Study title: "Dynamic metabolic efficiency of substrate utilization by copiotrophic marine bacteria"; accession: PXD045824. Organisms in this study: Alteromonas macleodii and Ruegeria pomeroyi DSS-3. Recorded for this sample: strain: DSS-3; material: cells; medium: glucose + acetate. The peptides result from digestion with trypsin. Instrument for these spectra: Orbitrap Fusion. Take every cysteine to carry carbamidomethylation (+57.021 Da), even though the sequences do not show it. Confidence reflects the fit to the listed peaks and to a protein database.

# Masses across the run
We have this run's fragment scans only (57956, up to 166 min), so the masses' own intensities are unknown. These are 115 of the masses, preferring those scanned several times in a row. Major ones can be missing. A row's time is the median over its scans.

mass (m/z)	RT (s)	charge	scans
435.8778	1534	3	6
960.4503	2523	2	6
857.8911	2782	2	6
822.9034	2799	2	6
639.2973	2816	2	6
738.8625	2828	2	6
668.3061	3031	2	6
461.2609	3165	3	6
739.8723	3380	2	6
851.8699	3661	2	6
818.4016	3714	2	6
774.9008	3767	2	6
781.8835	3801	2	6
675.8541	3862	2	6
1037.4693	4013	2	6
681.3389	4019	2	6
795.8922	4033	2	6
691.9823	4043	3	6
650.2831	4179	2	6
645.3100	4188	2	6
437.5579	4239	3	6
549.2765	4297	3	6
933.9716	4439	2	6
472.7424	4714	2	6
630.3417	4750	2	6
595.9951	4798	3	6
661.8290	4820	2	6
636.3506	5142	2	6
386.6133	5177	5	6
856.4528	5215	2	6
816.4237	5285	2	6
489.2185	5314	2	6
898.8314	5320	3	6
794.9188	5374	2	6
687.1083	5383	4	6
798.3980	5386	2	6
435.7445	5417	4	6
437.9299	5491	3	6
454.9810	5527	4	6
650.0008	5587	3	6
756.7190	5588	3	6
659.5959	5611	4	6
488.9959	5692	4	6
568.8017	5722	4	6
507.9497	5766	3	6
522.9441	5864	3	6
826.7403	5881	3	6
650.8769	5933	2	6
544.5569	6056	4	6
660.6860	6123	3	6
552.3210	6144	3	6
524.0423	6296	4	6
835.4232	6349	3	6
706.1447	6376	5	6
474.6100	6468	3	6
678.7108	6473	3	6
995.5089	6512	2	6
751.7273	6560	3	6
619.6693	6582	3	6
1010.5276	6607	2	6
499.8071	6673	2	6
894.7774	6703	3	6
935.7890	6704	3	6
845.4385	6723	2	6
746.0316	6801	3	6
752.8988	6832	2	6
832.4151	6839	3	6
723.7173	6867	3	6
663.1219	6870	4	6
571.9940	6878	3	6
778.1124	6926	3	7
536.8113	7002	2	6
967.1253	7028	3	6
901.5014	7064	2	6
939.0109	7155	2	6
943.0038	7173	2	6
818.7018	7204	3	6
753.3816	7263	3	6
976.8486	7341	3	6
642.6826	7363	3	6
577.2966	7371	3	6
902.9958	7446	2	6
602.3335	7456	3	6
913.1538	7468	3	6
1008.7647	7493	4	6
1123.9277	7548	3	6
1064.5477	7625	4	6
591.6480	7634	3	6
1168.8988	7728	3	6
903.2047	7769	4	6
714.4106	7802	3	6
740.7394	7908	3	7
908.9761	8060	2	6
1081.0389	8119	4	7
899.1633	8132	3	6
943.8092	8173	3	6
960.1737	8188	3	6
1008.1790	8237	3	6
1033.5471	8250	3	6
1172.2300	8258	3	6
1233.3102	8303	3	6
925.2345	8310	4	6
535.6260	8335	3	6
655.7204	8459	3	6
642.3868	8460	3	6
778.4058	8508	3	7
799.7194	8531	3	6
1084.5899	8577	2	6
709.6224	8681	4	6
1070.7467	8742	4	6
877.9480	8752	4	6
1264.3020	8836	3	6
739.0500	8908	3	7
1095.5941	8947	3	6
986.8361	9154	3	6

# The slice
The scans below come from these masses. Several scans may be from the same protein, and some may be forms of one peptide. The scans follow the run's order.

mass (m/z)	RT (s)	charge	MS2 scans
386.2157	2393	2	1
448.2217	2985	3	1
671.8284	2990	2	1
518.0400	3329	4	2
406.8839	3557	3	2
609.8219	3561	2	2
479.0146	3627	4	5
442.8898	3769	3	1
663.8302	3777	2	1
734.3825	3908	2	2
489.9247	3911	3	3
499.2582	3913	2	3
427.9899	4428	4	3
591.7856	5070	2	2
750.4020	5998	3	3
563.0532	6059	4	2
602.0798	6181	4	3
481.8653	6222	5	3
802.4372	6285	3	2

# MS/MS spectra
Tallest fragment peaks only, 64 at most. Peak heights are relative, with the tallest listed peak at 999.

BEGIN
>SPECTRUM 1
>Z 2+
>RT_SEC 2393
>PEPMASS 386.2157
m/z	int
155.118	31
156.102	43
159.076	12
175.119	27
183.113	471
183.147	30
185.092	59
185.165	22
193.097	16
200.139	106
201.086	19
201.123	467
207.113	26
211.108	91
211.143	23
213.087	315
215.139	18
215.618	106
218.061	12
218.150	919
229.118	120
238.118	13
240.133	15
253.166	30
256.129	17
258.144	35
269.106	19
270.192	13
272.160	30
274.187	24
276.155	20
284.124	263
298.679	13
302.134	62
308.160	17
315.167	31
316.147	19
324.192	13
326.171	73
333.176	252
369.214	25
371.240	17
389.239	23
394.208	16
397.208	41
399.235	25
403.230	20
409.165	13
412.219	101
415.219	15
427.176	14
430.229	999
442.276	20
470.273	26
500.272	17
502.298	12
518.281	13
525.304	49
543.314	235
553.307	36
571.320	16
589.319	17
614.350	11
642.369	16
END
Matched peaks:
internal-LP-CO 183.147
internal-PD-CO 185.092
y(2)-H2O 200.139
a(2) 201.123
b(2)-H2O 211.108
internal-LP 211.143
internal-PD 213.087
y(4)++ 215.618
y(2) 218.150
b(2) 229.118
y(5)++ 272.160
internal-PDA 284.124
y(3)-H2O 315.167
y(3)-NH3 316.147
b(3)-H2O 324.192
internal-LPD 326.171
y(3) 333.176
internal-LPDA 397.208
y(4)-H2O 412.219
y(4) 430.229
y(5)-H2O 525.304
y(5) 543.314
Shortlist:
1) EVLPDAK (0.98)
From: Small ribosomal subunit protein uS7 (rpsG, Q5LMR3)

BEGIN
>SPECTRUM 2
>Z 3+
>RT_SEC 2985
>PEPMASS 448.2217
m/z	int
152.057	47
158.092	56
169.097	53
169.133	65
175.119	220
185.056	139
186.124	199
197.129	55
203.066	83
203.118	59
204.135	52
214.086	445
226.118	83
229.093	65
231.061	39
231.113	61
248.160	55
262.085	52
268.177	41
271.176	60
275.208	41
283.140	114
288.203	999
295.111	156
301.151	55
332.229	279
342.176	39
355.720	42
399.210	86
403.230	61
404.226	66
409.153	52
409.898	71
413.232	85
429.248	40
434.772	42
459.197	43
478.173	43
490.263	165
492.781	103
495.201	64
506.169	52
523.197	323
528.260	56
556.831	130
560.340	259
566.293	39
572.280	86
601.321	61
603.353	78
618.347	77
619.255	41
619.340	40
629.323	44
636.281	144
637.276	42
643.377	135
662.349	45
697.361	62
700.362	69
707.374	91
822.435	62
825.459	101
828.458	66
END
Matched peaks:
b(2)-CH4SO 231.113
y(2) 275.208
b(2) 295.111
internal-DGK 301.151
y(3) 332.229
internal-NNL 342.176
b(3) 409.153
y(4)-H2O 429.248
b(4)-CH4SO 459.197
a(4) 495.201
b(4)-NH3 506.169
b(4) 523.197
y(5) 560.340
b(5)-CH4SO 572.280
b(5)-NH3 619.255
b(5) 636.281
y(6)-CH4SO 643.377
y(6) 707.374
Shortlist:
1) FM[+15.9949]NNLM[+15.9949]IDGKK (0.99)
From: Small ribosomal subunit protein uS7 (rpsG, Q5LMR3)

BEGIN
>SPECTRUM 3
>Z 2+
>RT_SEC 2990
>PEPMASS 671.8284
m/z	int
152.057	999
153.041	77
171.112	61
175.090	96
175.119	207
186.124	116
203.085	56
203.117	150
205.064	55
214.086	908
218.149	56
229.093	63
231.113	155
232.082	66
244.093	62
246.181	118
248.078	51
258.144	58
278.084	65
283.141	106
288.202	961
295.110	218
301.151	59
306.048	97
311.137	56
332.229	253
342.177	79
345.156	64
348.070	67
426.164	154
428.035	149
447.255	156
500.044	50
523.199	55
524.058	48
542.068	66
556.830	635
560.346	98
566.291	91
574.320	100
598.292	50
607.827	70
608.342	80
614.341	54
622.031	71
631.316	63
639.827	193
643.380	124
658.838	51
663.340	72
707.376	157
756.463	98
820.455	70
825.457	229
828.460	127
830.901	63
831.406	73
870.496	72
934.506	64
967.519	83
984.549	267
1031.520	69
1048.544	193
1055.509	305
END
Same neutral mass as scan 2, in a different charge state and at about the same time. The peaks in common include that scan's b(2), b(4), y(3), y(5) and y(6).
Matched peaks:
b(2)-CH4SO 231.113
b(2) 295.110
y(3) 332.229
b(3)-CH4SO 345.156
y(4) 447.255
b(4) 523.199
y(5) 560.346
y(10)-CH4SO++ 566.291
y(10)++ 598.292
precursor-CH4SO++ 639.827
y(6)-CH4SO 643.380
y(6) 707.376
y(7)-CH4SO 756.463
y(7) 820.455
y(8) 934.506
y(9)-CH4SO 984.549
y(9)-NH3 1031.520
y(9) 1048.544
Shortlist:
1) FM[+15.9949]NNLM[+15.9949]IDGKK (0.90)
From: Small ribosomal subunit protein uS7 (rpsG, Q5LMR3)

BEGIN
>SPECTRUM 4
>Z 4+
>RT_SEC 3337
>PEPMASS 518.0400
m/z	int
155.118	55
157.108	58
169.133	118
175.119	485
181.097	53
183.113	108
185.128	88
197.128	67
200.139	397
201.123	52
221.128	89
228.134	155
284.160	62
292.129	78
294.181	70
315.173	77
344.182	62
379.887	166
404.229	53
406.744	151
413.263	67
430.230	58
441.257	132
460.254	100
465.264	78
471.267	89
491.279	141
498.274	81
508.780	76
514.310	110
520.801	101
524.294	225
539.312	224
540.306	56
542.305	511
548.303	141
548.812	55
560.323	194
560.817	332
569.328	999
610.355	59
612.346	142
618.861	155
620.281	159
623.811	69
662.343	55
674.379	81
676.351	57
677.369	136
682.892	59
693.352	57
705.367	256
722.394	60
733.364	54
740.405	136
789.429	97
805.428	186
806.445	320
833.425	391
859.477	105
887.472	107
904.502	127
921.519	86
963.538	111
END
Matched peaks:
y(1)-H2O 157.108
internal-VP-CO 169.133
y(1) 175.119
internal-VP 197.128
internal-QV-CO 200.139
internal-QV 228.134
internal-YQ 292.129
b(7)-H2O++ 344.182
y(9)+++ 379.887
y(6)++ 406.744
a(5) 413.263
b(5) 441.257
y(7)++ 471.267
a(6) 514.310
y(8)++ 520.801
b(6)-H2O 524.294
b(6) 542.305
y(9)-H2O++ 560.323
y(9)-NH3++ 560.817
y(9)++ 569.328
y(10)++ 618.861
y(11)-NH3++ 674.379
a(7) 677.369
y(11)++ 682.892
b(7) 705.367
a(8) 805.428
b(8) 833.425
Shortlist:
1) RVGGATYQVPVEVRPERR (0.99)
From: Small ribosomal subunit protein uS7 (rpsG, Q5LMR3)

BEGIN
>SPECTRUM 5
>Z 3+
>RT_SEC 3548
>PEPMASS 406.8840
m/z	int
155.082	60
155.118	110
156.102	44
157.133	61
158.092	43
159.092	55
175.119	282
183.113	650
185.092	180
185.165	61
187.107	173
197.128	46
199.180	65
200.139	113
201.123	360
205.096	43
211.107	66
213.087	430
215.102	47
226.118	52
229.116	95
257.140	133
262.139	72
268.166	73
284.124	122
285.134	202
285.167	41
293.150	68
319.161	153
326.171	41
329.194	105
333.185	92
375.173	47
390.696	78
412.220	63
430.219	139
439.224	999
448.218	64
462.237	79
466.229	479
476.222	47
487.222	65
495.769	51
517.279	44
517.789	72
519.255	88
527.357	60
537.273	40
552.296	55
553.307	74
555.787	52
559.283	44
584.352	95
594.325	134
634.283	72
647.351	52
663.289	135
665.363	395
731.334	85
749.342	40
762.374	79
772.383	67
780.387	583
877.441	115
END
Compared with scan 1, this peptide measures about 447.21 Da heavier. The peaks in common include that scan's b(2). Moved by the same mass, divided by the ion's charge: scan 1's y(2) to 665.363 (y(6) here), y(3) to 780.387 (y(7) here), y(4) to 877.441 (y(8) here), y(4)++ to 439.224 (y(8)++ here), y(5)++ to 495.769 (y(9)++ here).
Matched peaks:
internal-PD-CO 185.092
internal-AK 200.139
a(2) 201.123
internal-FG 205.096
b(2)-H2O 211.107
internal-PD 213.087
b(2) 229.116
y(2) 262.139
internal-PDA 284.124
y(8)+++ 293.150
y(3) 319.161
internal-LPD 326.171
y(6)++ 333.185
y(7)++ 390.696
internal-PDAK 412.220
y(8)-H2O++ 430.219
y(8)++ 439.224
y(4)-H2O 448.218
internal-DAKF 462.237
y(4) 466.229
y(9)++ 495.769
internal-PDAKF 559.283
y(5) 594.325
y(6)-H2O 647.351
y(6) 665.363
y(7)-H2O 762.374
y(7) 780.387
y(8) 877.441
Shortlist:
1) EVLPDAKFGDK (0.99)
From: Small ribosomal subunit protein uS7 (rpsG, Q5LMR3)

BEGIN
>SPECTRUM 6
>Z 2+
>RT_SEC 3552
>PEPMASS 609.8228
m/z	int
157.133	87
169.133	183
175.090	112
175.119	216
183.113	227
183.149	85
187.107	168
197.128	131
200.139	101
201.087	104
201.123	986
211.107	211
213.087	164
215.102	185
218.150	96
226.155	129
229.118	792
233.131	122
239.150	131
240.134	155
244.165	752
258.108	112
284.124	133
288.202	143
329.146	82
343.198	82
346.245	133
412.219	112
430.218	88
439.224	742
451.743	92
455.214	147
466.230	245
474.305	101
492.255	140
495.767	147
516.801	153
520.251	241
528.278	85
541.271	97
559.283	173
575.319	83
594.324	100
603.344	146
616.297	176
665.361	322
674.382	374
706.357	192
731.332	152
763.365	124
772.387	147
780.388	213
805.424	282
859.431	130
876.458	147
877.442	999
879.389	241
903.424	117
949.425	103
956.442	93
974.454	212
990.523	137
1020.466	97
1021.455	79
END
Same neutral mass as scan 5, at another charge and at about the same time. Recurring here: scan 5's b(2), y(4), y(5), y(6), y(7), y(8), y(8)++ and y(9)++.
Matched peaks:
internal-AK 200.139
a(2) 201.123
b(2)-H2O 211.107
internal-PD 213.087
b(2) 229.118
internal-PDA 284.124
internal-PDAK 412.219
y(8)-H2O++ 430.218
y(8)++ 439.224
y(4) 466.230
y(9)++ 495.767
y(5) 594.324
y(6) 665.361
y(7)-NH3 763.365
y(7) 780.388
y(8)-H2O 859.431
y(8) 877.442
y(9) 990.523
Shortlist:
1) EVLPDAKFGDK (0.99)
From: Small ribosomal subunit protein uS7 (rpsG, Q5LMR3)
Probably co-isolated: KVDTDGFDAAMAEQKAK/3 at m/z 608.96, with y(2) 218.150, b(3) 343.198, y(3) 346.245, y(4) 474.305, y(5) 603.344, b(6) 616.297, y(6) 674.382, y(7) 805.424, y(8) 876.458, b(9) 949.425, b(10) 1020.466

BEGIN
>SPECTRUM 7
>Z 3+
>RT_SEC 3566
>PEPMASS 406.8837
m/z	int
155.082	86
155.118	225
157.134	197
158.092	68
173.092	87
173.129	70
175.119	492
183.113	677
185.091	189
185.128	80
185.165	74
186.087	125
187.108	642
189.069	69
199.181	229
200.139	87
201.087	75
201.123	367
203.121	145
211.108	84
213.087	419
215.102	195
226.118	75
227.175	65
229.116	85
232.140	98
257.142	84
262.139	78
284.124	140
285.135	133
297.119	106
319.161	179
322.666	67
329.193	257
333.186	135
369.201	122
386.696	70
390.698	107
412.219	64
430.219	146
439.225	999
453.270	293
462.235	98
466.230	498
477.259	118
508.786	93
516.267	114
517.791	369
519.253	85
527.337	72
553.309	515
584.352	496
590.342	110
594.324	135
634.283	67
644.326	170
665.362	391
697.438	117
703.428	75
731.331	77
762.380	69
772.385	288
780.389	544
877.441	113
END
The same precursor as scan 5 and at about the same time. Shared peaks include scan 5's y(4), y(5), y(6), y(6)++, y(7), y(7)++, y(8) and y(8)++.
Matched peaks:
a(2) 201.123
b(2)-H2O 211.108
b(2) 229.116
y(2) 262.139
internal-PDA 284.124
y(3) 319.161
y(6)++ 333.186
y(7)++ 390.698
internal-PDAK 412.219
y(8)-H2O++ 430.219
y(8)++ 439.225
internal-DAKF 462.235
y(4) 466.230
y(5) 594.324
y(6) 665.362
y(7)-H2O 762.380
y(7) 780.389
y(8) 877.441
Shortlist:
1) EVLPDAKFGDK (0.99)
From: Small ribosomal subunit protein uS7 (rpsG, Q5LMR3)

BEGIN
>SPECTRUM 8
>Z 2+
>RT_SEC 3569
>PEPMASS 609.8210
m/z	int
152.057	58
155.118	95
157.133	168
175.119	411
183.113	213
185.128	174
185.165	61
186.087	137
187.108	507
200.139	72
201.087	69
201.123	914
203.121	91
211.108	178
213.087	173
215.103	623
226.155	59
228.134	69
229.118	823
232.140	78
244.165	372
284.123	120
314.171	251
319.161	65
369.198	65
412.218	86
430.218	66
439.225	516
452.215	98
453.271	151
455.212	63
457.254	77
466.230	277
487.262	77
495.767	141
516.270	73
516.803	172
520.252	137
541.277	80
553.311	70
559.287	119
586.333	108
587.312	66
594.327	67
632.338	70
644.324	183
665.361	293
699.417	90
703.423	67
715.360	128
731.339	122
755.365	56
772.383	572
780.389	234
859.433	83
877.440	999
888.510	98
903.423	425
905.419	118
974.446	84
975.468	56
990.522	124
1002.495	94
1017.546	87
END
The same neutral mass as scan 7, in a different charge state and at about the same time. Shared peaks include that scan's b(2), y(3), y(4), y(5), y(6), y(7), y(8) and y(8)++.
Matched peaks:
a(2) 201.123
b(2)-H2O 211.108
b(2) 229.118
internal-PDA 284.123
y(3) 319.161
internal-PDAK 412.218
y(8)-H2O++ 430.218
y(8)++ 439.225
y(4) 466.230
y(9)++ 495.767
internal-PDAKF 559.287
y(5) 594.327
y(6) 665.361
y(7) 780.389
y(8)-H2O 859.433
y(8) 877.440
y(9) 990.522
Shortlist:
1) EVLPDAKFGDK (0.99)
From: Small ribosomal subunit protein uS7 (rpsG, Q5LMR3)
Probably co-isolated: DVVMGAGAFHGR/2 at m/z 608.80, with y(1) 175.119, b(2) 215.103, y(2) 232.140, b(3) 314.171, y(3) 369.198, y(4) 516.270, y(6) 644.324, y(7) 715.360, y(8) 772.383, y(9) 903.423, y(10) 1002.495

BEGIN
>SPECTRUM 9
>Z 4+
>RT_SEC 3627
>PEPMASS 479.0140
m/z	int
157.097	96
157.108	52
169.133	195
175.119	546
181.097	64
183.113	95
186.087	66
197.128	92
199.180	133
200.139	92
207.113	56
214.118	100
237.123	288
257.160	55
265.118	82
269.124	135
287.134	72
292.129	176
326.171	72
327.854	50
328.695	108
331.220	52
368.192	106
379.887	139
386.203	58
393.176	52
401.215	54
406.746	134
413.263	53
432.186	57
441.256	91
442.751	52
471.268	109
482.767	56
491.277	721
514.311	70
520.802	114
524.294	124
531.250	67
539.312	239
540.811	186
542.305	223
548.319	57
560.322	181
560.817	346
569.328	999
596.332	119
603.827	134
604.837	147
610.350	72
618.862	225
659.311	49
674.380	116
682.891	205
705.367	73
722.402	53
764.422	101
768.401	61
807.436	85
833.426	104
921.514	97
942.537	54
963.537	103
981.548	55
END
Compared with scan 4, the neutral mass is about 156.10 Da lighter. Recurring here: that scan's b(5), b(6), b(7), b(8) and y(1). Shifted by that mass, divided by the ion's charge: that scan's y(6)++ to 328.695 (y(5)++ here), y(8)++ to 442.751 (y(7)++ here), y(9)++ to 491.277 (y(8)++ here), y(9)+++ to 327.854 (y(8)+++ here), y(10)++ to 540.811 (y(9)++ here).
Matched peaks:
y(1)-H2O 157.108
y(1) 175.119
internal-GGA 186.087
internal-VGG 214.118
y(2)-NH3 287.134
internal-PVE 326.171
y(8)+++ 327.854
y(5)++ 328.695
internal-TYQ 393.176
y(3) 401.215
a(5) 413.263
b(5) 441.256
y(7)++ 442.751
y(8)-NH3++ 482.767
y(8)++ 491.277
a(6) 514.311
b(6)-H2O 524.294
y(9)++ 540.811
b(6) 542.305
y(10)-NH3++ 596.332
y(10)++ 604.837
b(7) 705.367
y(6)-NH3 768.401
b(8) 833.426
y(8)-H2O 963.537
y(8) 981.548
Shortlist:
1) RVGGATYQVPVEVRPER (0.98)
From: Small ribosomal subunit protein uS7 (rpsG, Q5LMR3)

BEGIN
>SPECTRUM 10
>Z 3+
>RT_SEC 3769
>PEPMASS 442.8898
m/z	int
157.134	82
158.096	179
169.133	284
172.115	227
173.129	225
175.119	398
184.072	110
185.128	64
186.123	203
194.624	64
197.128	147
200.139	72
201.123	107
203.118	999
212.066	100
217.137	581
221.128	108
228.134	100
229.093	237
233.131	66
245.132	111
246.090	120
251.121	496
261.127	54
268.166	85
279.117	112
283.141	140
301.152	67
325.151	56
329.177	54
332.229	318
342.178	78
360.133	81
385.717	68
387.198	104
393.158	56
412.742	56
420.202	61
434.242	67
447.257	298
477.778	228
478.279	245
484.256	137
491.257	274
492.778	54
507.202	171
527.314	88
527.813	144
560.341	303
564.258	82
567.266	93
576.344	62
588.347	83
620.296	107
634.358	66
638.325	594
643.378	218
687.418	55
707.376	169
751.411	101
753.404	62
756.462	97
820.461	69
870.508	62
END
Against scan 3, the neutral mass is about 15.99 Da lighter. Shared peaks include that scan's y(3), y(4), y(5), y(6) and y(7). Shifted by that mass: that scan's b(2) to 279.117, b(4) to 507.202.
Matched peaks:
a(2) 251.121
b(2) 279.117
internal-DGK 301.152
y(3) 332.229
internal-NNL 342.178
internal-MNN 360.133
b(3) 393.158
y(4) 447.257
b(4) 507.202
y(5) 560.341
y(6)-CH4SO 643.378
y(6) 707.376
y(7)-CH4SO 756.462
y(7) 820.461
y(8)-CH4SO 870.508
Shortlist:
1) FMNNLM[+15.9949]IDGKK (0.99)
From: Small ribosomal subunit protein uS7 (rpsG, Q5LMR3)

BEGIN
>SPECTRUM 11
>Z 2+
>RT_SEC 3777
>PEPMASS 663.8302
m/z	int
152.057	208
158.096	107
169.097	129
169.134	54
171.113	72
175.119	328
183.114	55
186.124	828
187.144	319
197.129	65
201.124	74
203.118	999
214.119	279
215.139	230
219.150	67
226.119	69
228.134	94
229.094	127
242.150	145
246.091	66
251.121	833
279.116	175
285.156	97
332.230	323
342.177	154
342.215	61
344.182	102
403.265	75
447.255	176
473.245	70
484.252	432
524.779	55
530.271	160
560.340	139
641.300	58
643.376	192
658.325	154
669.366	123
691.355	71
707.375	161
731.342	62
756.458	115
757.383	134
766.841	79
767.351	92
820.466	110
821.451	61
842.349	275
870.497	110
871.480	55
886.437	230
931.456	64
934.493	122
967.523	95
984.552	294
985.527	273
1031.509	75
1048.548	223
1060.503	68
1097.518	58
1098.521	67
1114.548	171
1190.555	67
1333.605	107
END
Same neutral mass as scan 10, at another charge and at about the same time. Shared peaks include scan 10's b(2), y(3), y(4), y(5), y(6) and y(7).
Matched peaks:
a(2) 251.121
b(2) 279.116
y(3) 332.230
y(4) 447.255
y(9)++ 524.779
y(5) 560.340
y(6)-CH4SO 643.376
y(6) 707.375
y(7)-CH4SO 756.458
y(7) 820.466
y(8) 934.493
y(9)-CH4SO 984.552
y(9)-NH3 1031.509
y(9) 1048.548
Shortlist:
1) FMNNLM[+15.9949]IDGKK (0.99)
From: Small ribosomal subunit protein uS7 (rpsG, Q5LMR3)
Probably co-isolated: NVAGIAGAGSEEFDHEAGKK/3 at m/z 662.99, with b(2) 214.119, b(3) 285.156, b(4) 342.177, y(4) 403.265, y(6) 669.366, y(9) 1060.503, y(12) 1333.605

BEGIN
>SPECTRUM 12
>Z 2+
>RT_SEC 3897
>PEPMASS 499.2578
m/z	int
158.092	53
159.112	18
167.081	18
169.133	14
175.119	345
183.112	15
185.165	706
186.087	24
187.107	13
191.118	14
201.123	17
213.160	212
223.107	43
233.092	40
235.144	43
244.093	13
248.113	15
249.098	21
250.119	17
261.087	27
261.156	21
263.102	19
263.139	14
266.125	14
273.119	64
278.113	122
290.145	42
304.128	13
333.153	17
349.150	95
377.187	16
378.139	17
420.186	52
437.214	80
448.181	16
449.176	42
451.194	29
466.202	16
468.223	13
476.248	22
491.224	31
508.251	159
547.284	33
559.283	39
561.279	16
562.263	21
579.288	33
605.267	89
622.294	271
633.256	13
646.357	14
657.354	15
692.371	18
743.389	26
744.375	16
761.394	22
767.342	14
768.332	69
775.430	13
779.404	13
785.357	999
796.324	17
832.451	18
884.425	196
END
Matched peaks:
y(1)-NH3 158.092
y(1) 175.119
a(2) 185.165
internal-NA 186.087
b(2) 213.160
internal-VY-CO 235.144
internal-YN-CO 250.119
internal-FD 263.102
internal-VY 263.139
y(2)-NH3 273.119
internal-YN 278.113
y(2) 290.145
internal-NAF 333.153
internal-YNA 349.150
y(3)-NH3 420.186
y(3) 437.214
internal-NAFD 448.181
y(4)-NH3 491.224
y(4) 508.251
y(5)-NH3 605.267
y(5) 622.294
y(6)-H2O 767.342
y(6)-NH3 768.332
y(6) 785.357
y(7) 884.425
Shortlist:
1) IVYNAFDR (0.99)
From: Small ribosomal subunit protein uS7 (rpsG, Q5LMR3)

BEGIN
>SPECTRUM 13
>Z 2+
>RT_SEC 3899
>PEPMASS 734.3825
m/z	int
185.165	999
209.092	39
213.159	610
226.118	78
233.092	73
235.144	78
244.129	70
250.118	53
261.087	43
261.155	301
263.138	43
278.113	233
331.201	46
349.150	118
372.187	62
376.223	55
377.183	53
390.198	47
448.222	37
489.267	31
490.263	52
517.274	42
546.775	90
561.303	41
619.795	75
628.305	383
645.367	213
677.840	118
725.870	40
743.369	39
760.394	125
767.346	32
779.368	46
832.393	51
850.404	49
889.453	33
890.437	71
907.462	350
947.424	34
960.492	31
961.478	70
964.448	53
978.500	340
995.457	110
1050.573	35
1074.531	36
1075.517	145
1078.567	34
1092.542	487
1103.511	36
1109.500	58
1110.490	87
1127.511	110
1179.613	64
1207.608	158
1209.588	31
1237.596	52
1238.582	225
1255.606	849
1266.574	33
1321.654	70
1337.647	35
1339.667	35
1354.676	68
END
Compared with scan 12, this peptide measures about 470.25 Da heavier. Shared peaks include that scan's b(2). Moved by the same mass: scan 12's y(1) to 645.367 (y(5) here), y(2) to 760.394 (y(6) here), y(3) to 907.462 (y(7) here), y(4) to 978.500 (y(8) here), y(5) to 1092.542 (y(9) here).
Matched peaks:
a(2) 185.165
b(2) 213.159
internal-VY-CO 235.144
y(2)-NH3 244.129
internal-YN-CO 250.118
y(2) 261.155
internal-VY 263.138
internal-YN 278.113
internal-YNA 349.150
y(3)-H2O 372.187
b(3) 376.223
internal-VYN 377.183
y(3) 390.198
y(4) 489.267
b(4) 490.263
y(9)++ 546.775
b(5) 561.303
y(10)-NH3++ 619.795
y(10)++ 628.305
y(5) 645.367
y(11)++ 677.840
precursor-NH3++ 725.870
y(6)-NH3 743.369
y(6) 760.394
y(7)-H2O 889.453
y(7)-NH3 890.437
y(7) 907.462
y(8)-H2O 960.492
y(8) 978.500
a(9) 1050.573
y(9)-H2O 1074.531
y(9)-NH3 1075.517
b(9) 1078.567
y(9) 1092.542
a(10) 1179.613
b(10) 1207.608
y(10)-H2O 1237.596
y(10)-NH3 1238.582
y(10) 1255.606
b(11) 1321.654
y(11)-NH3 1337.647
y(11) 1354.676
Shortlist:
1) IVYNAFDRVENK (0.99)
From: Small ribosomal subunit protein uS7 (rpsG, Q5LMR3)

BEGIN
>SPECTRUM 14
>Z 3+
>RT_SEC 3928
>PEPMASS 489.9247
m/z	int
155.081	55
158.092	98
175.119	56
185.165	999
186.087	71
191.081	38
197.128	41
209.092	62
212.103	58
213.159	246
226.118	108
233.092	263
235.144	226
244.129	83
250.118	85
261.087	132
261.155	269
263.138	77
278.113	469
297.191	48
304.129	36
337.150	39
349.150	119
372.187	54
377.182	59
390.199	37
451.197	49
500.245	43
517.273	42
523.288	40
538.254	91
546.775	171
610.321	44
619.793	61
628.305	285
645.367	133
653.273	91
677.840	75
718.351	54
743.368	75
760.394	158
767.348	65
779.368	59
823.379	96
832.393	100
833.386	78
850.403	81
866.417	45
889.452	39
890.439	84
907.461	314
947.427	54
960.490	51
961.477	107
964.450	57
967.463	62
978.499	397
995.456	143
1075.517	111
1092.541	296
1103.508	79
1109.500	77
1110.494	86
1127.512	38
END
Same neutral mass as scan 13, in a different charge state and at about the same time. Shared peaks include scan 13's y(5), y(6), y(7), y(8), y(9), y(9)++, y(10)++ and y(11)++.
Matched peaks:
internal-NA-CO 158.092
a(2) 185.165
internal-NA 186.087
b(2) 213.159
internal-VY-CO 235.144
y(2)-NH3 244.129
internal-YN-CO 250.118
y(2) 261.155
internal-VY 263.138
internal-YN 278.113
internal-YNA 349.150
y(3)-H2O 372.187
internal-VYN 377.182
y(3) 390.199
internal-DRVE 500.245
y(9)++ 546.775
y(10)-NH3++ 619.793
y(10)++ 628.305
y(5) 645.367
y(11)++ 677.840
y(6)-NH3 743.368
y(6) 760.394
y(7)-H2O 889.452
y(7)-NH3 890.439
y(7) 907.461
y(8)-H2O 960.490
y(8) 978.499
y(9)-NH3 1075.517
y(9) 1092.541
Shortlist:
1) IVYNAFDRVENK (0.99)
From: Small ribosomal subunit protein uS7 (rpsG, Q5LMR3)

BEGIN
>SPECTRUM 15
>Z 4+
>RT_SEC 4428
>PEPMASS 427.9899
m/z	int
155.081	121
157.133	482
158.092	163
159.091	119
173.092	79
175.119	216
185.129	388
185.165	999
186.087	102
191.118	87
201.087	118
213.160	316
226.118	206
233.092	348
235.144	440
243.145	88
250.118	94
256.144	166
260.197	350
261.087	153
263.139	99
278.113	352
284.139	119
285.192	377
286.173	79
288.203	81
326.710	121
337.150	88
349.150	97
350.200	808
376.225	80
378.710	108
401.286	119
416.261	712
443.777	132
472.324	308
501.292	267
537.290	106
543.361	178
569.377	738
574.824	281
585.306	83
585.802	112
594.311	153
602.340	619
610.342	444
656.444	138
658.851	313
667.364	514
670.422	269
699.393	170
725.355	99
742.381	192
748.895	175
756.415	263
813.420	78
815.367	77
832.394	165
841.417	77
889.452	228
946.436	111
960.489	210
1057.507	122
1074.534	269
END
Against scan 14, the neutral mass is about 241.18 Da heavier. Shared peaks include scan 14's b(2). Moved by the same mass, divided by the ion's charge: scan 14's y(9)++ to 667.364 (y(11)++ here), y(10)++ to 748.895 (y(12)++ here).
Matched peaks:
a(2) 185.165
b(2) 213.160
y(2) 260.197
internal-YNA 349.150
b(3) 376.225
y(7)++ 443.777
y(8)++ 501.292
y(9)++ 574.824
y(10)++ 610.342
y(11)-NH3++ 658.851
y(11)++ 667.364
y(12)++ 748.895
Shortlist:
1) IVYNAFDRVENKIK (0.99)
From: Small ribosomal subunit protein uS7 (rpsG, Q5LMR3)

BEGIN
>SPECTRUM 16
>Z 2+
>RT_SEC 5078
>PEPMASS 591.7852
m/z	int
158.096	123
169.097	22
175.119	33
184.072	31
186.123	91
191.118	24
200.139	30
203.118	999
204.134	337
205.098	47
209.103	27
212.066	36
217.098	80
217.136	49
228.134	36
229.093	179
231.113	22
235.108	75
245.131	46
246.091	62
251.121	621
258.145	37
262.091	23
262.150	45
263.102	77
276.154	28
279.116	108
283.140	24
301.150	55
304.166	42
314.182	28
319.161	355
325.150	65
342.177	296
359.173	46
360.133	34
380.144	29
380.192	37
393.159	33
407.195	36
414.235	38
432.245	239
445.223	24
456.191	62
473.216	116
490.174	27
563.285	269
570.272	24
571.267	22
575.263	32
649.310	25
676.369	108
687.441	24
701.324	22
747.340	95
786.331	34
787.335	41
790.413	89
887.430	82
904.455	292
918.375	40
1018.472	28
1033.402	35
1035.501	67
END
Against scan 11, the neutral mass is about 144.09 Da lighter. Shared peaks include scan 11's b(2). Shifted by that mass: scan 11's y(6) to 563.285 (y(5) here), y(7) to 676.369 (y(6) here), y(8) to 790.413 (y(7) here), y(9) to 904.455 (y(8) here).
Matched peaks:
y(2)-H2O 186.123
internal-NL-CO 200.139
y(2) 204.134
internal-LM-CO 217.136
internal-NL 228.134
internal-NN 229.093
internal-LM 245.131
internal-MN 246.091
a(2) 251.121
b(2) 279.116
y(3)-H2O 301.150
y(3) 319.161
internal-NNL 342.177
internal-NLM 359.173
internal-MNN 360.133
b(3) 393.159
y(4)-H2O 414.235
y(4) 432.245
internal-MNNL 473.216
b(4)-NH3 490.174
y(5) 563.285
y(6) 676.369
y(7) 790.413
y(8)-NH3 887.430
y(8) 904.455
y(9)-NH3 1018.472
y(9) 1035.501
Shortlist:
1) FMNNLMIDGK (0.99)
From: Small ribosomal subunit protein uS7 (rpsG, Q5LMR3)

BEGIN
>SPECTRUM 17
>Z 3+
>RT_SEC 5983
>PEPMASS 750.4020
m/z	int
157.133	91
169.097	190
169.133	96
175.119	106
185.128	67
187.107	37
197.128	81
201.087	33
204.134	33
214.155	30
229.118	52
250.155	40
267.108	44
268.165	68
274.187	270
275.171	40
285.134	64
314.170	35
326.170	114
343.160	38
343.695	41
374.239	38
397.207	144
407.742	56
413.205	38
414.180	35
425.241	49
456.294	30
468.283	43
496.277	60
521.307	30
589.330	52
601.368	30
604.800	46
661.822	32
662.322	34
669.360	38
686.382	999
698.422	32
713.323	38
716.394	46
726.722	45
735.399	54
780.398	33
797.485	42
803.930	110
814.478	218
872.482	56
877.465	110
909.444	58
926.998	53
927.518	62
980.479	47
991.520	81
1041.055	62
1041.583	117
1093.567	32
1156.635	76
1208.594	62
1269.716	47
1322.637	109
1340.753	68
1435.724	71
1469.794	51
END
Matched peaks:
b(2) 169.097
internal-PV-CO 169.133
y(1) 175.119
internal-SV 187.107
internal-PV 197.128
internal-EA 201.087
internal-VE 229.118
b(3)-H2O 250.155
internal-HE 267.108
b(3) 268.165
y(2) 274.187
internal-FH 285.134
internal-PVE 326.170
internal-LDN 343.160
y(6)++ 343.695
b(4) 397.207
y(7)++ 407.742
internal-PSVE 413.205
internal-FHE 414.180
internal-PVEV 425.241
a(5) 468.283
b(5) 496.277
y(9)++ 521.307
y(5) 589.330
b(11)++ 604.800
b(12)++ 661.822
b(12)++ isotope 662.322
y(6)-NH3 669.360
y(6) 686.382
y(19)+++ 726.722
y(13)++ 735.399
b(7) 780.398
y(14)++ 803.930
y(7) 814.478
y(15)++ 877.465
b(8) 909.444
y(16)++ 926.998
b(9) 980.479
y(17)++ 991.520
y(18)++ 1041.055
b(10) 1093.567
y(10) 1156.635
b(11) 1208.594
y(11) 1269.716
b(12) 1322.637
y(12) 1340.753
b(13) 1435.724
y(13) 1469.794
Shortlist:
1) APVEVFHEALDNIKPSVEVR (0.99)
From: Small ribosomal subunit protein uS7 (rpsG, Q5LMR3)
Probably co-isolated: AIEAPLRQIAENAGVDGAVVAGK/3 at m/z 750.41, with b(2) 185.128, y(2) 204.134, y(3) 275.171, b(3) 314.170, y(4) 374.239, y(7) 601.368, y(8) 716.394, y(10) 872.482

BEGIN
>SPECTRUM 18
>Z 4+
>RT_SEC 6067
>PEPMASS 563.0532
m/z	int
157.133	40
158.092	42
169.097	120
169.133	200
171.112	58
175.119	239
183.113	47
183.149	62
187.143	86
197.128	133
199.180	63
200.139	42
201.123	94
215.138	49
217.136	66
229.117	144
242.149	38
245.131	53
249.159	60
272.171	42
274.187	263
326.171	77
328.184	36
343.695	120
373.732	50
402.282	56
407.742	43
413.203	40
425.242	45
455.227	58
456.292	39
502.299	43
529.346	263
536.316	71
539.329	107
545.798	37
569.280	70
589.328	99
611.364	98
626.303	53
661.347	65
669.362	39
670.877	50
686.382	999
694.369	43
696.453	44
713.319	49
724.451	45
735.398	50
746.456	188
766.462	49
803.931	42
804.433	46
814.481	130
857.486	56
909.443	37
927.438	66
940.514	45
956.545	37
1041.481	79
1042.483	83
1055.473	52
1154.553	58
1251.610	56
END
The same neutral mass as scan 17, at another charge. Recurring here: that scan's y(2), y(5), y(6), y(6)++, y(7), y(7)++, y(13)++ and y(14)++.
Matched peaks:
y(1)-NH3 158.092
b(2) 169.097
internal-PV-CO 169.133
y(1) 175.119
internal-PV 197.128
internal-VE-CO 201.123
internal-VE 229.117
y(2) 274.187
internal-PVE 326.171
internal-VEV 328.184
y(6)++ 343.695
y(7)++ 407.742
internal-PSVE 413.203
internal-PVEV 425.242
b(8)++ 455.227
y(4) 502.299
y(5) 589.328
y(17)+++ 661.347
y(6)-NH3 669.362
y(12)++ 670.877
y(6) 686.382
y(18)+++ 694.369
y(13)++ 735.398
y(14)++ 803.931
y(14)++ isotope 804.433
y(7) 814.481
b(8) 909.443
Shortlist:
1) APVEVFHEALDNIKPSVEVR (0.99)
From: Small ribosomal subunit protein uS7 (rpsG, Q5LMR3)

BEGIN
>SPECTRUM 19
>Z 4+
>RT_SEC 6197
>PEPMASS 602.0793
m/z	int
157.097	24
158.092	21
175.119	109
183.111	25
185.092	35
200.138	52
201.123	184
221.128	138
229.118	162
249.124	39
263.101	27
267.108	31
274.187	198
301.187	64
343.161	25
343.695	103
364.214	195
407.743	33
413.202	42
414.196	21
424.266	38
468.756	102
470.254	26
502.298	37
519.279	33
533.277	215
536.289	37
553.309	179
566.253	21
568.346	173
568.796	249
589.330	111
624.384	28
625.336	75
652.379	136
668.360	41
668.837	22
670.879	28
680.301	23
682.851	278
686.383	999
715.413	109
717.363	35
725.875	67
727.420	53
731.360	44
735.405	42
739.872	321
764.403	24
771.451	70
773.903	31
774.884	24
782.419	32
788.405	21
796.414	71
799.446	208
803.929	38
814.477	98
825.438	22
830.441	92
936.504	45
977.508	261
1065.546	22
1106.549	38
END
Against scan 17, this peptide measures about 156.10 Da heavier. Recurring here: that scan's y(2), y(5), y(6), y(6)++, y(7), y(7)++, y(13)++ and y(14)++. Moved by the same mass: scan 17's b(3) to 424.266 (b(4) here), b(4) to 553.309 (b(5) here), b(5) to 652.379 (b(6) here), b(7) to 936.504 (b(8) here), b(8) to 1065.546 (b(9) here).
Matched peaks:
internal-PS-CO 157.097
y(1)-NH3 158.092
y(1) 175.119
internal-PS 185.092
internal-VE-CO 201.123
internal-VE 229.118
internal-HE 267.108
y(2) 274.187
internal-LDN 343.161
y(6)++ 343.695
y(7)++ 407.743
internal-PSVE 413.202
internal-ALDN 414.196
b(4) 424.266
b(8)++ 468.756
y(4) 502.298
b(9)++ 533.277
y(14)+++ 536.289
b(5) 553.309
b(10)++ 568.796
y(5) 589.330
a(6) 624.384
b(11)++ 625.336
b(6) 652.379
b(18)+++ 668.360
y(12)++ 670.879
b(12)++ 682.851
y(6) 686.383
b(13)-NH3++ 731.360
y(13)++ 735.405
b(13)++ 739.872
a(7) 771.451
b(7)-NH3 782.419
b(14)++ 796.414
b(7) 799.446
y(14)++ 803.929
y(7) 814.477
b(8) 936.504
b(9) 1065.546
Shortlist:
1) RAPVEVFHEALDNIKPSVEVR (0.99)
From: Small ribosomal subunit protein uS7 (rpsG, Q5LMR3)

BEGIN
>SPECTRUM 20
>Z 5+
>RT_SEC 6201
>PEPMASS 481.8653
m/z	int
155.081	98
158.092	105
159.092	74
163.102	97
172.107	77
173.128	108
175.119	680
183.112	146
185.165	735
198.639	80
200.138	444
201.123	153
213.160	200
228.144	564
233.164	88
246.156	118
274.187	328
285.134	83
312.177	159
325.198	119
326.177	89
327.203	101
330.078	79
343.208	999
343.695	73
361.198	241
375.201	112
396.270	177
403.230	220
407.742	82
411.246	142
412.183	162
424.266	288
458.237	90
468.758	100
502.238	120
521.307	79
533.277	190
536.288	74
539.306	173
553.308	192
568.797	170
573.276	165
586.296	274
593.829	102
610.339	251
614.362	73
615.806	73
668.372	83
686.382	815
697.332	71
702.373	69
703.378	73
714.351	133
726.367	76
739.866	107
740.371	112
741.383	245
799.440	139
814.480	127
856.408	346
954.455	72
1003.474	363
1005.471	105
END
Same neutral mass as scan 19, in a different charge state and at about the same time. The peaks in common include that scan's b(13)++, y(1), y(2), y(6), y(6)++, y(7), y(7)++ and y(14)+++.
Matched peaks:
y(1)-NH3 158.092
b(3)++ 163.102
y(1) 175.119
b(2) 228.144
y(2) 274.187
b(3) 325.198
y(6)++ 343.695
a(4) 396.270
y(3) 403.230
y(7)++ 407.742
b(4) 424.266
b(8)++ 468.758
y(9)++ 521.307
b(9)++ 533.277
y(14)+++ 536.288
b(5) 553.308
b(10)++ 568.797
y(6) 686.382
b(13)++ 739.866
b(13)++ isotope 740.371
b(7) 799.440
y(7) 814.480
Shortlist:
1) RAPVEVFHEALDNIKPSVEVR (0.99)
From: Small ribosomal subunit protein uS7 (rpsG, Q5LMR3)
Probably co-isolated: VINLFDMAQVHR/3 at m/z 481.59, with b(2) 213.160, y(2) 312.177, b(3) 327.203, y(3) 411.246, y(4) 539.306, y(5) 610.339, y(6) 741.383, y(7) 856.408, y(8) 1003.474

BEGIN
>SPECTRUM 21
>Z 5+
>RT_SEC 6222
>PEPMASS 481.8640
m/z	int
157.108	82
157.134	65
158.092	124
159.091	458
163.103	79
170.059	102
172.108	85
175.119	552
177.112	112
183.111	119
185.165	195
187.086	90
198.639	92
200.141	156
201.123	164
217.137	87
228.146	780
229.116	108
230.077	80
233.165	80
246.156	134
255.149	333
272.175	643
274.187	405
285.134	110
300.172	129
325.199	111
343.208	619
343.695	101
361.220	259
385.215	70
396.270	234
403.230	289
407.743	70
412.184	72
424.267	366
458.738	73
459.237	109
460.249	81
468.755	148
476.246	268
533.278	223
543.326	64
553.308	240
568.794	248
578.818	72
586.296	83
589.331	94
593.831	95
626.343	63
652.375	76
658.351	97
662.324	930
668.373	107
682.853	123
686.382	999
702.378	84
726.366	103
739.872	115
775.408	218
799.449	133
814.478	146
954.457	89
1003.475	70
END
The same neutral mass as scan 19, at another charge and at about the same time. Shared peaks include scan 19's b(13)++, y(1), y(2), y(5), y(6), y(6)++, y(7) and y(7)++.
Matched peaks:
y(1)-H2O 157.108
y(1)-NH3 158.092
b(3)++ 163.103
y(1) 175.119
internal-VE-CO 201.123
b(2) 228.146
internal-VE 229.116
internal-DN 230.077
y(2) 274.187
internal-FH 285.134
b(3) 325.199
y(6)++ 343.695
y(3)-H2O 385.215
a(4) 396.270
y(3) 403.230
y(7)++ 407.743
b(4) 424.267
b(8)++ 468.755
b(9)++ 533.278
b(5) 553.308
b(10)++ 568.794
y(10)++ 578.818
y(5) 589.331
b(6) 652.375
b(12)++ 682.853
y(6) 686.382
b(13)++ 739.872
b(7) 799.449
y(7) 814.478
Shortlist:
1) RAPVEVFHEALDNIKPSVEVR (0.99)
From: Small ribosomal subunit protein uS7 (rpsG, Q5LMR3)
Probably co-isolated: WLWDVSR/2 at m/z 481.25, with b(2) 300.172, y(3) 361.220, y(4) 476.246, y(5) 662.324, y(6) 775.408

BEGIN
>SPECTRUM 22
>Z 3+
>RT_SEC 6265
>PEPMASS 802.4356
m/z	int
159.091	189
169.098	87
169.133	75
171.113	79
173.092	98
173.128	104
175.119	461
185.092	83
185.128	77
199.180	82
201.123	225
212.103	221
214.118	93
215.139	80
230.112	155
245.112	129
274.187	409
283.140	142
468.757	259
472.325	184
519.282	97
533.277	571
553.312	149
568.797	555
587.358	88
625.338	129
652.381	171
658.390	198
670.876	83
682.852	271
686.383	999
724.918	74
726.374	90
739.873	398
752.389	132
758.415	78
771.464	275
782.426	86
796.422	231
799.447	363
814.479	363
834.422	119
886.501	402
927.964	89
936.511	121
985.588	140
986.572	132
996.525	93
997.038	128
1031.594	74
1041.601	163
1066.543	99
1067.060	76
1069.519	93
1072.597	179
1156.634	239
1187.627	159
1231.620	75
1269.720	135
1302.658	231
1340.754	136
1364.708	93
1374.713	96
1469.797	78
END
Same neutral mass as scan 21, in a different charge state. Recurring here: scan 21's b(9)++, b(10)++, b(12)++, b(13)++, y(1), y(2), y(6) and y(7).
Matched peaks:
internal-AP 169.098
y(1) 175.119
internal-PS 185.092
internal-AL 185.128
y(2) 274.187
b(8)++ 468.757
b(9)++ 533.277
b(5) 553.312
b(10)++ 568.797
b(11)++ 625.338
b(6) 652.381
y(12)++ 670.876
b(12)++ 682.852
y(6) 686.383
b(13)++ 739.873
b(7)-NH3 782.426
b(14)++ 796.422
b(7) 799.447
y(7) 814.479
b(8) 936.511
y(9) 1041.601
y(10) 1156.634
y(11) 1269.720
y(12) 1340.754
b(12) 1364.708
y(13) 1469.797
Shortlist:
1) RAPVEVFHEALDNIKPSVEVR (0.99)
From: Small ribosomal subunit protein uS7 (rpsG, Q5LMR3)
Probably co-isolated: GATADDSVDLADALIR/2 at m/z 801.90, with b(3) 230.112, y(4) 472.325, y(6) 658.390, y(8) 886.501, y(10) 1072.597, y(11) 1187.627, y(12) 1302.658

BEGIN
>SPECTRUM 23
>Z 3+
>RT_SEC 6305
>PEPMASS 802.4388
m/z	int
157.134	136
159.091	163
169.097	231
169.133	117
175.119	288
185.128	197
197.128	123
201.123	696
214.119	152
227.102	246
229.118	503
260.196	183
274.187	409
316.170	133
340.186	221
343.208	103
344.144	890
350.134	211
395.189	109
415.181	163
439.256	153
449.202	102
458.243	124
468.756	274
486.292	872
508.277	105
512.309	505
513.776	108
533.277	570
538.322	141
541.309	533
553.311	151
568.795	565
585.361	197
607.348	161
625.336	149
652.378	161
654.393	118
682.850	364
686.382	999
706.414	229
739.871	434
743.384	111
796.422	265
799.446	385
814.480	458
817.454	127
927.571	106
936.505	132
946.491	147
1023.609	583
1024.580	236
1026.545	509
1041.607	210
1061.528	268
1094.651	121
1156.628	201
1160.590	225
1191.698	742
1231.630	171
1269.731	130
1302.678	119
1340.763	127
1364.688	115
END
Same neutral mass as scan 20, in a different charge state, but 2 min later. Recurring here: that scan's b(8)++, b(9)++, b(10)++, b(13)++, y(1), y(2), y(6) and y(7).
Matched peaks:
internal-AL-CO 157.134
internal-AP 169.097
internal-PV-CO 169.133
y(1) 175.119
internal-AL 185.128
internal-PV 197.128
internal-VE-CO 201.123
internal-VE 229.118
y(2) 274.187
b(8)++ 468.756
y(9)-H2O++ 512.309
b(9)++ 533.277
b(5) 553.311
b(10)++ 568.795
b(11)++ 625.336
b(6) 652.378
b(12)++ 682.850
y(6) 686.382
b(13)++ 739.871
b(14)++ 796.422
b(7) 799.446
y(7) 814.480
y(8) 927.571
b(8) 936.505
y(9)-H2O 1023.609
y(9)-NH3 1024.580
y(9) 1041.607
y(10) 1156.628
y(11) 1269.731
y(12) 1340.763
b(12) 1364.688
Shortlist:
1) RAPVEVFHEALDNIKPSVEVR (0.99)
From: Small ribosomal subunit protein uS7 (rpsG, Q5LMR3)

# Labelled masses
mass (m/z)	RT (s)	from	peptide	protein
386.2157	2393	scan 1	EVLPDAK	rpsG
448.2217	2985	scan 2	FM[+15.9949]NNLM[+15.9949]IDGKK	rpsG
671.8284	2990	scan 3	FM[+15.9949]NNLM[+15.9949]IDGKK	rpsG
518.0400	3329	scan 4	RVGGATYQVPVEVRPERR	rpsG
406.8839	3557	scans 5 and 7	EVLPDAKFGDK	rpsG
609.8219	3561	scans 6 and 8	EVLPDAKFGDK	rpsG
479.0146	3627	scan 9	RVGGATYQVPVEVRPER	rpsG
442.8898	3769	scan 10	FMNNLM[+15.9949]IDGKK	rpsG
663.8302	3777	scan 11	FMNNLM[+15.9949]IDGKK	rpsG
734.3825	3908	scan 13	IVYNAFDRVENK	rpsG
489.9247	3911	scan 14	IVYNAFDRVENK	rpsG
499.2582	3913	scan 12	IVYNAFDR	rpsG
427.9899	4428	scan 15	IVYNAFDRVENKIK	rpsG
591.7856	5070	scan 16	FMNNLMIDGK	rpsG
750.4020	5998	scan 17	APVEVFHEALDNIKPSVEVR	rpsG
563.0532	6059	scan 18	APVEVFHEALDNIKPSVEVR	rpsG
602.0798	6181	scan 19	RAPVEVFHEALDNIKPSVEVR	rpsG
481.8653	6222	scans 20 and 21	RAPVEVFHEALDNIKPSVEVR	rpsG
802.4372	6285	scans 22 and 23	RAPVEVFHEALDNIKPSVEVR	rpsG

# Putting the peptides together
- Scans 1, 2, 3, 4, 5, 6, 7, 8, 9, 10, 11, 12, 13, 14, 15, 16, 17, 18, 19, 20, 21, 22 and 23: 11 peptides of Small ribosomal subunit protein uS7 (rpsG, Q5LMR3). These scans cover residues 11-21, 26-36, 42-76 and 79-96 of its 156 residues.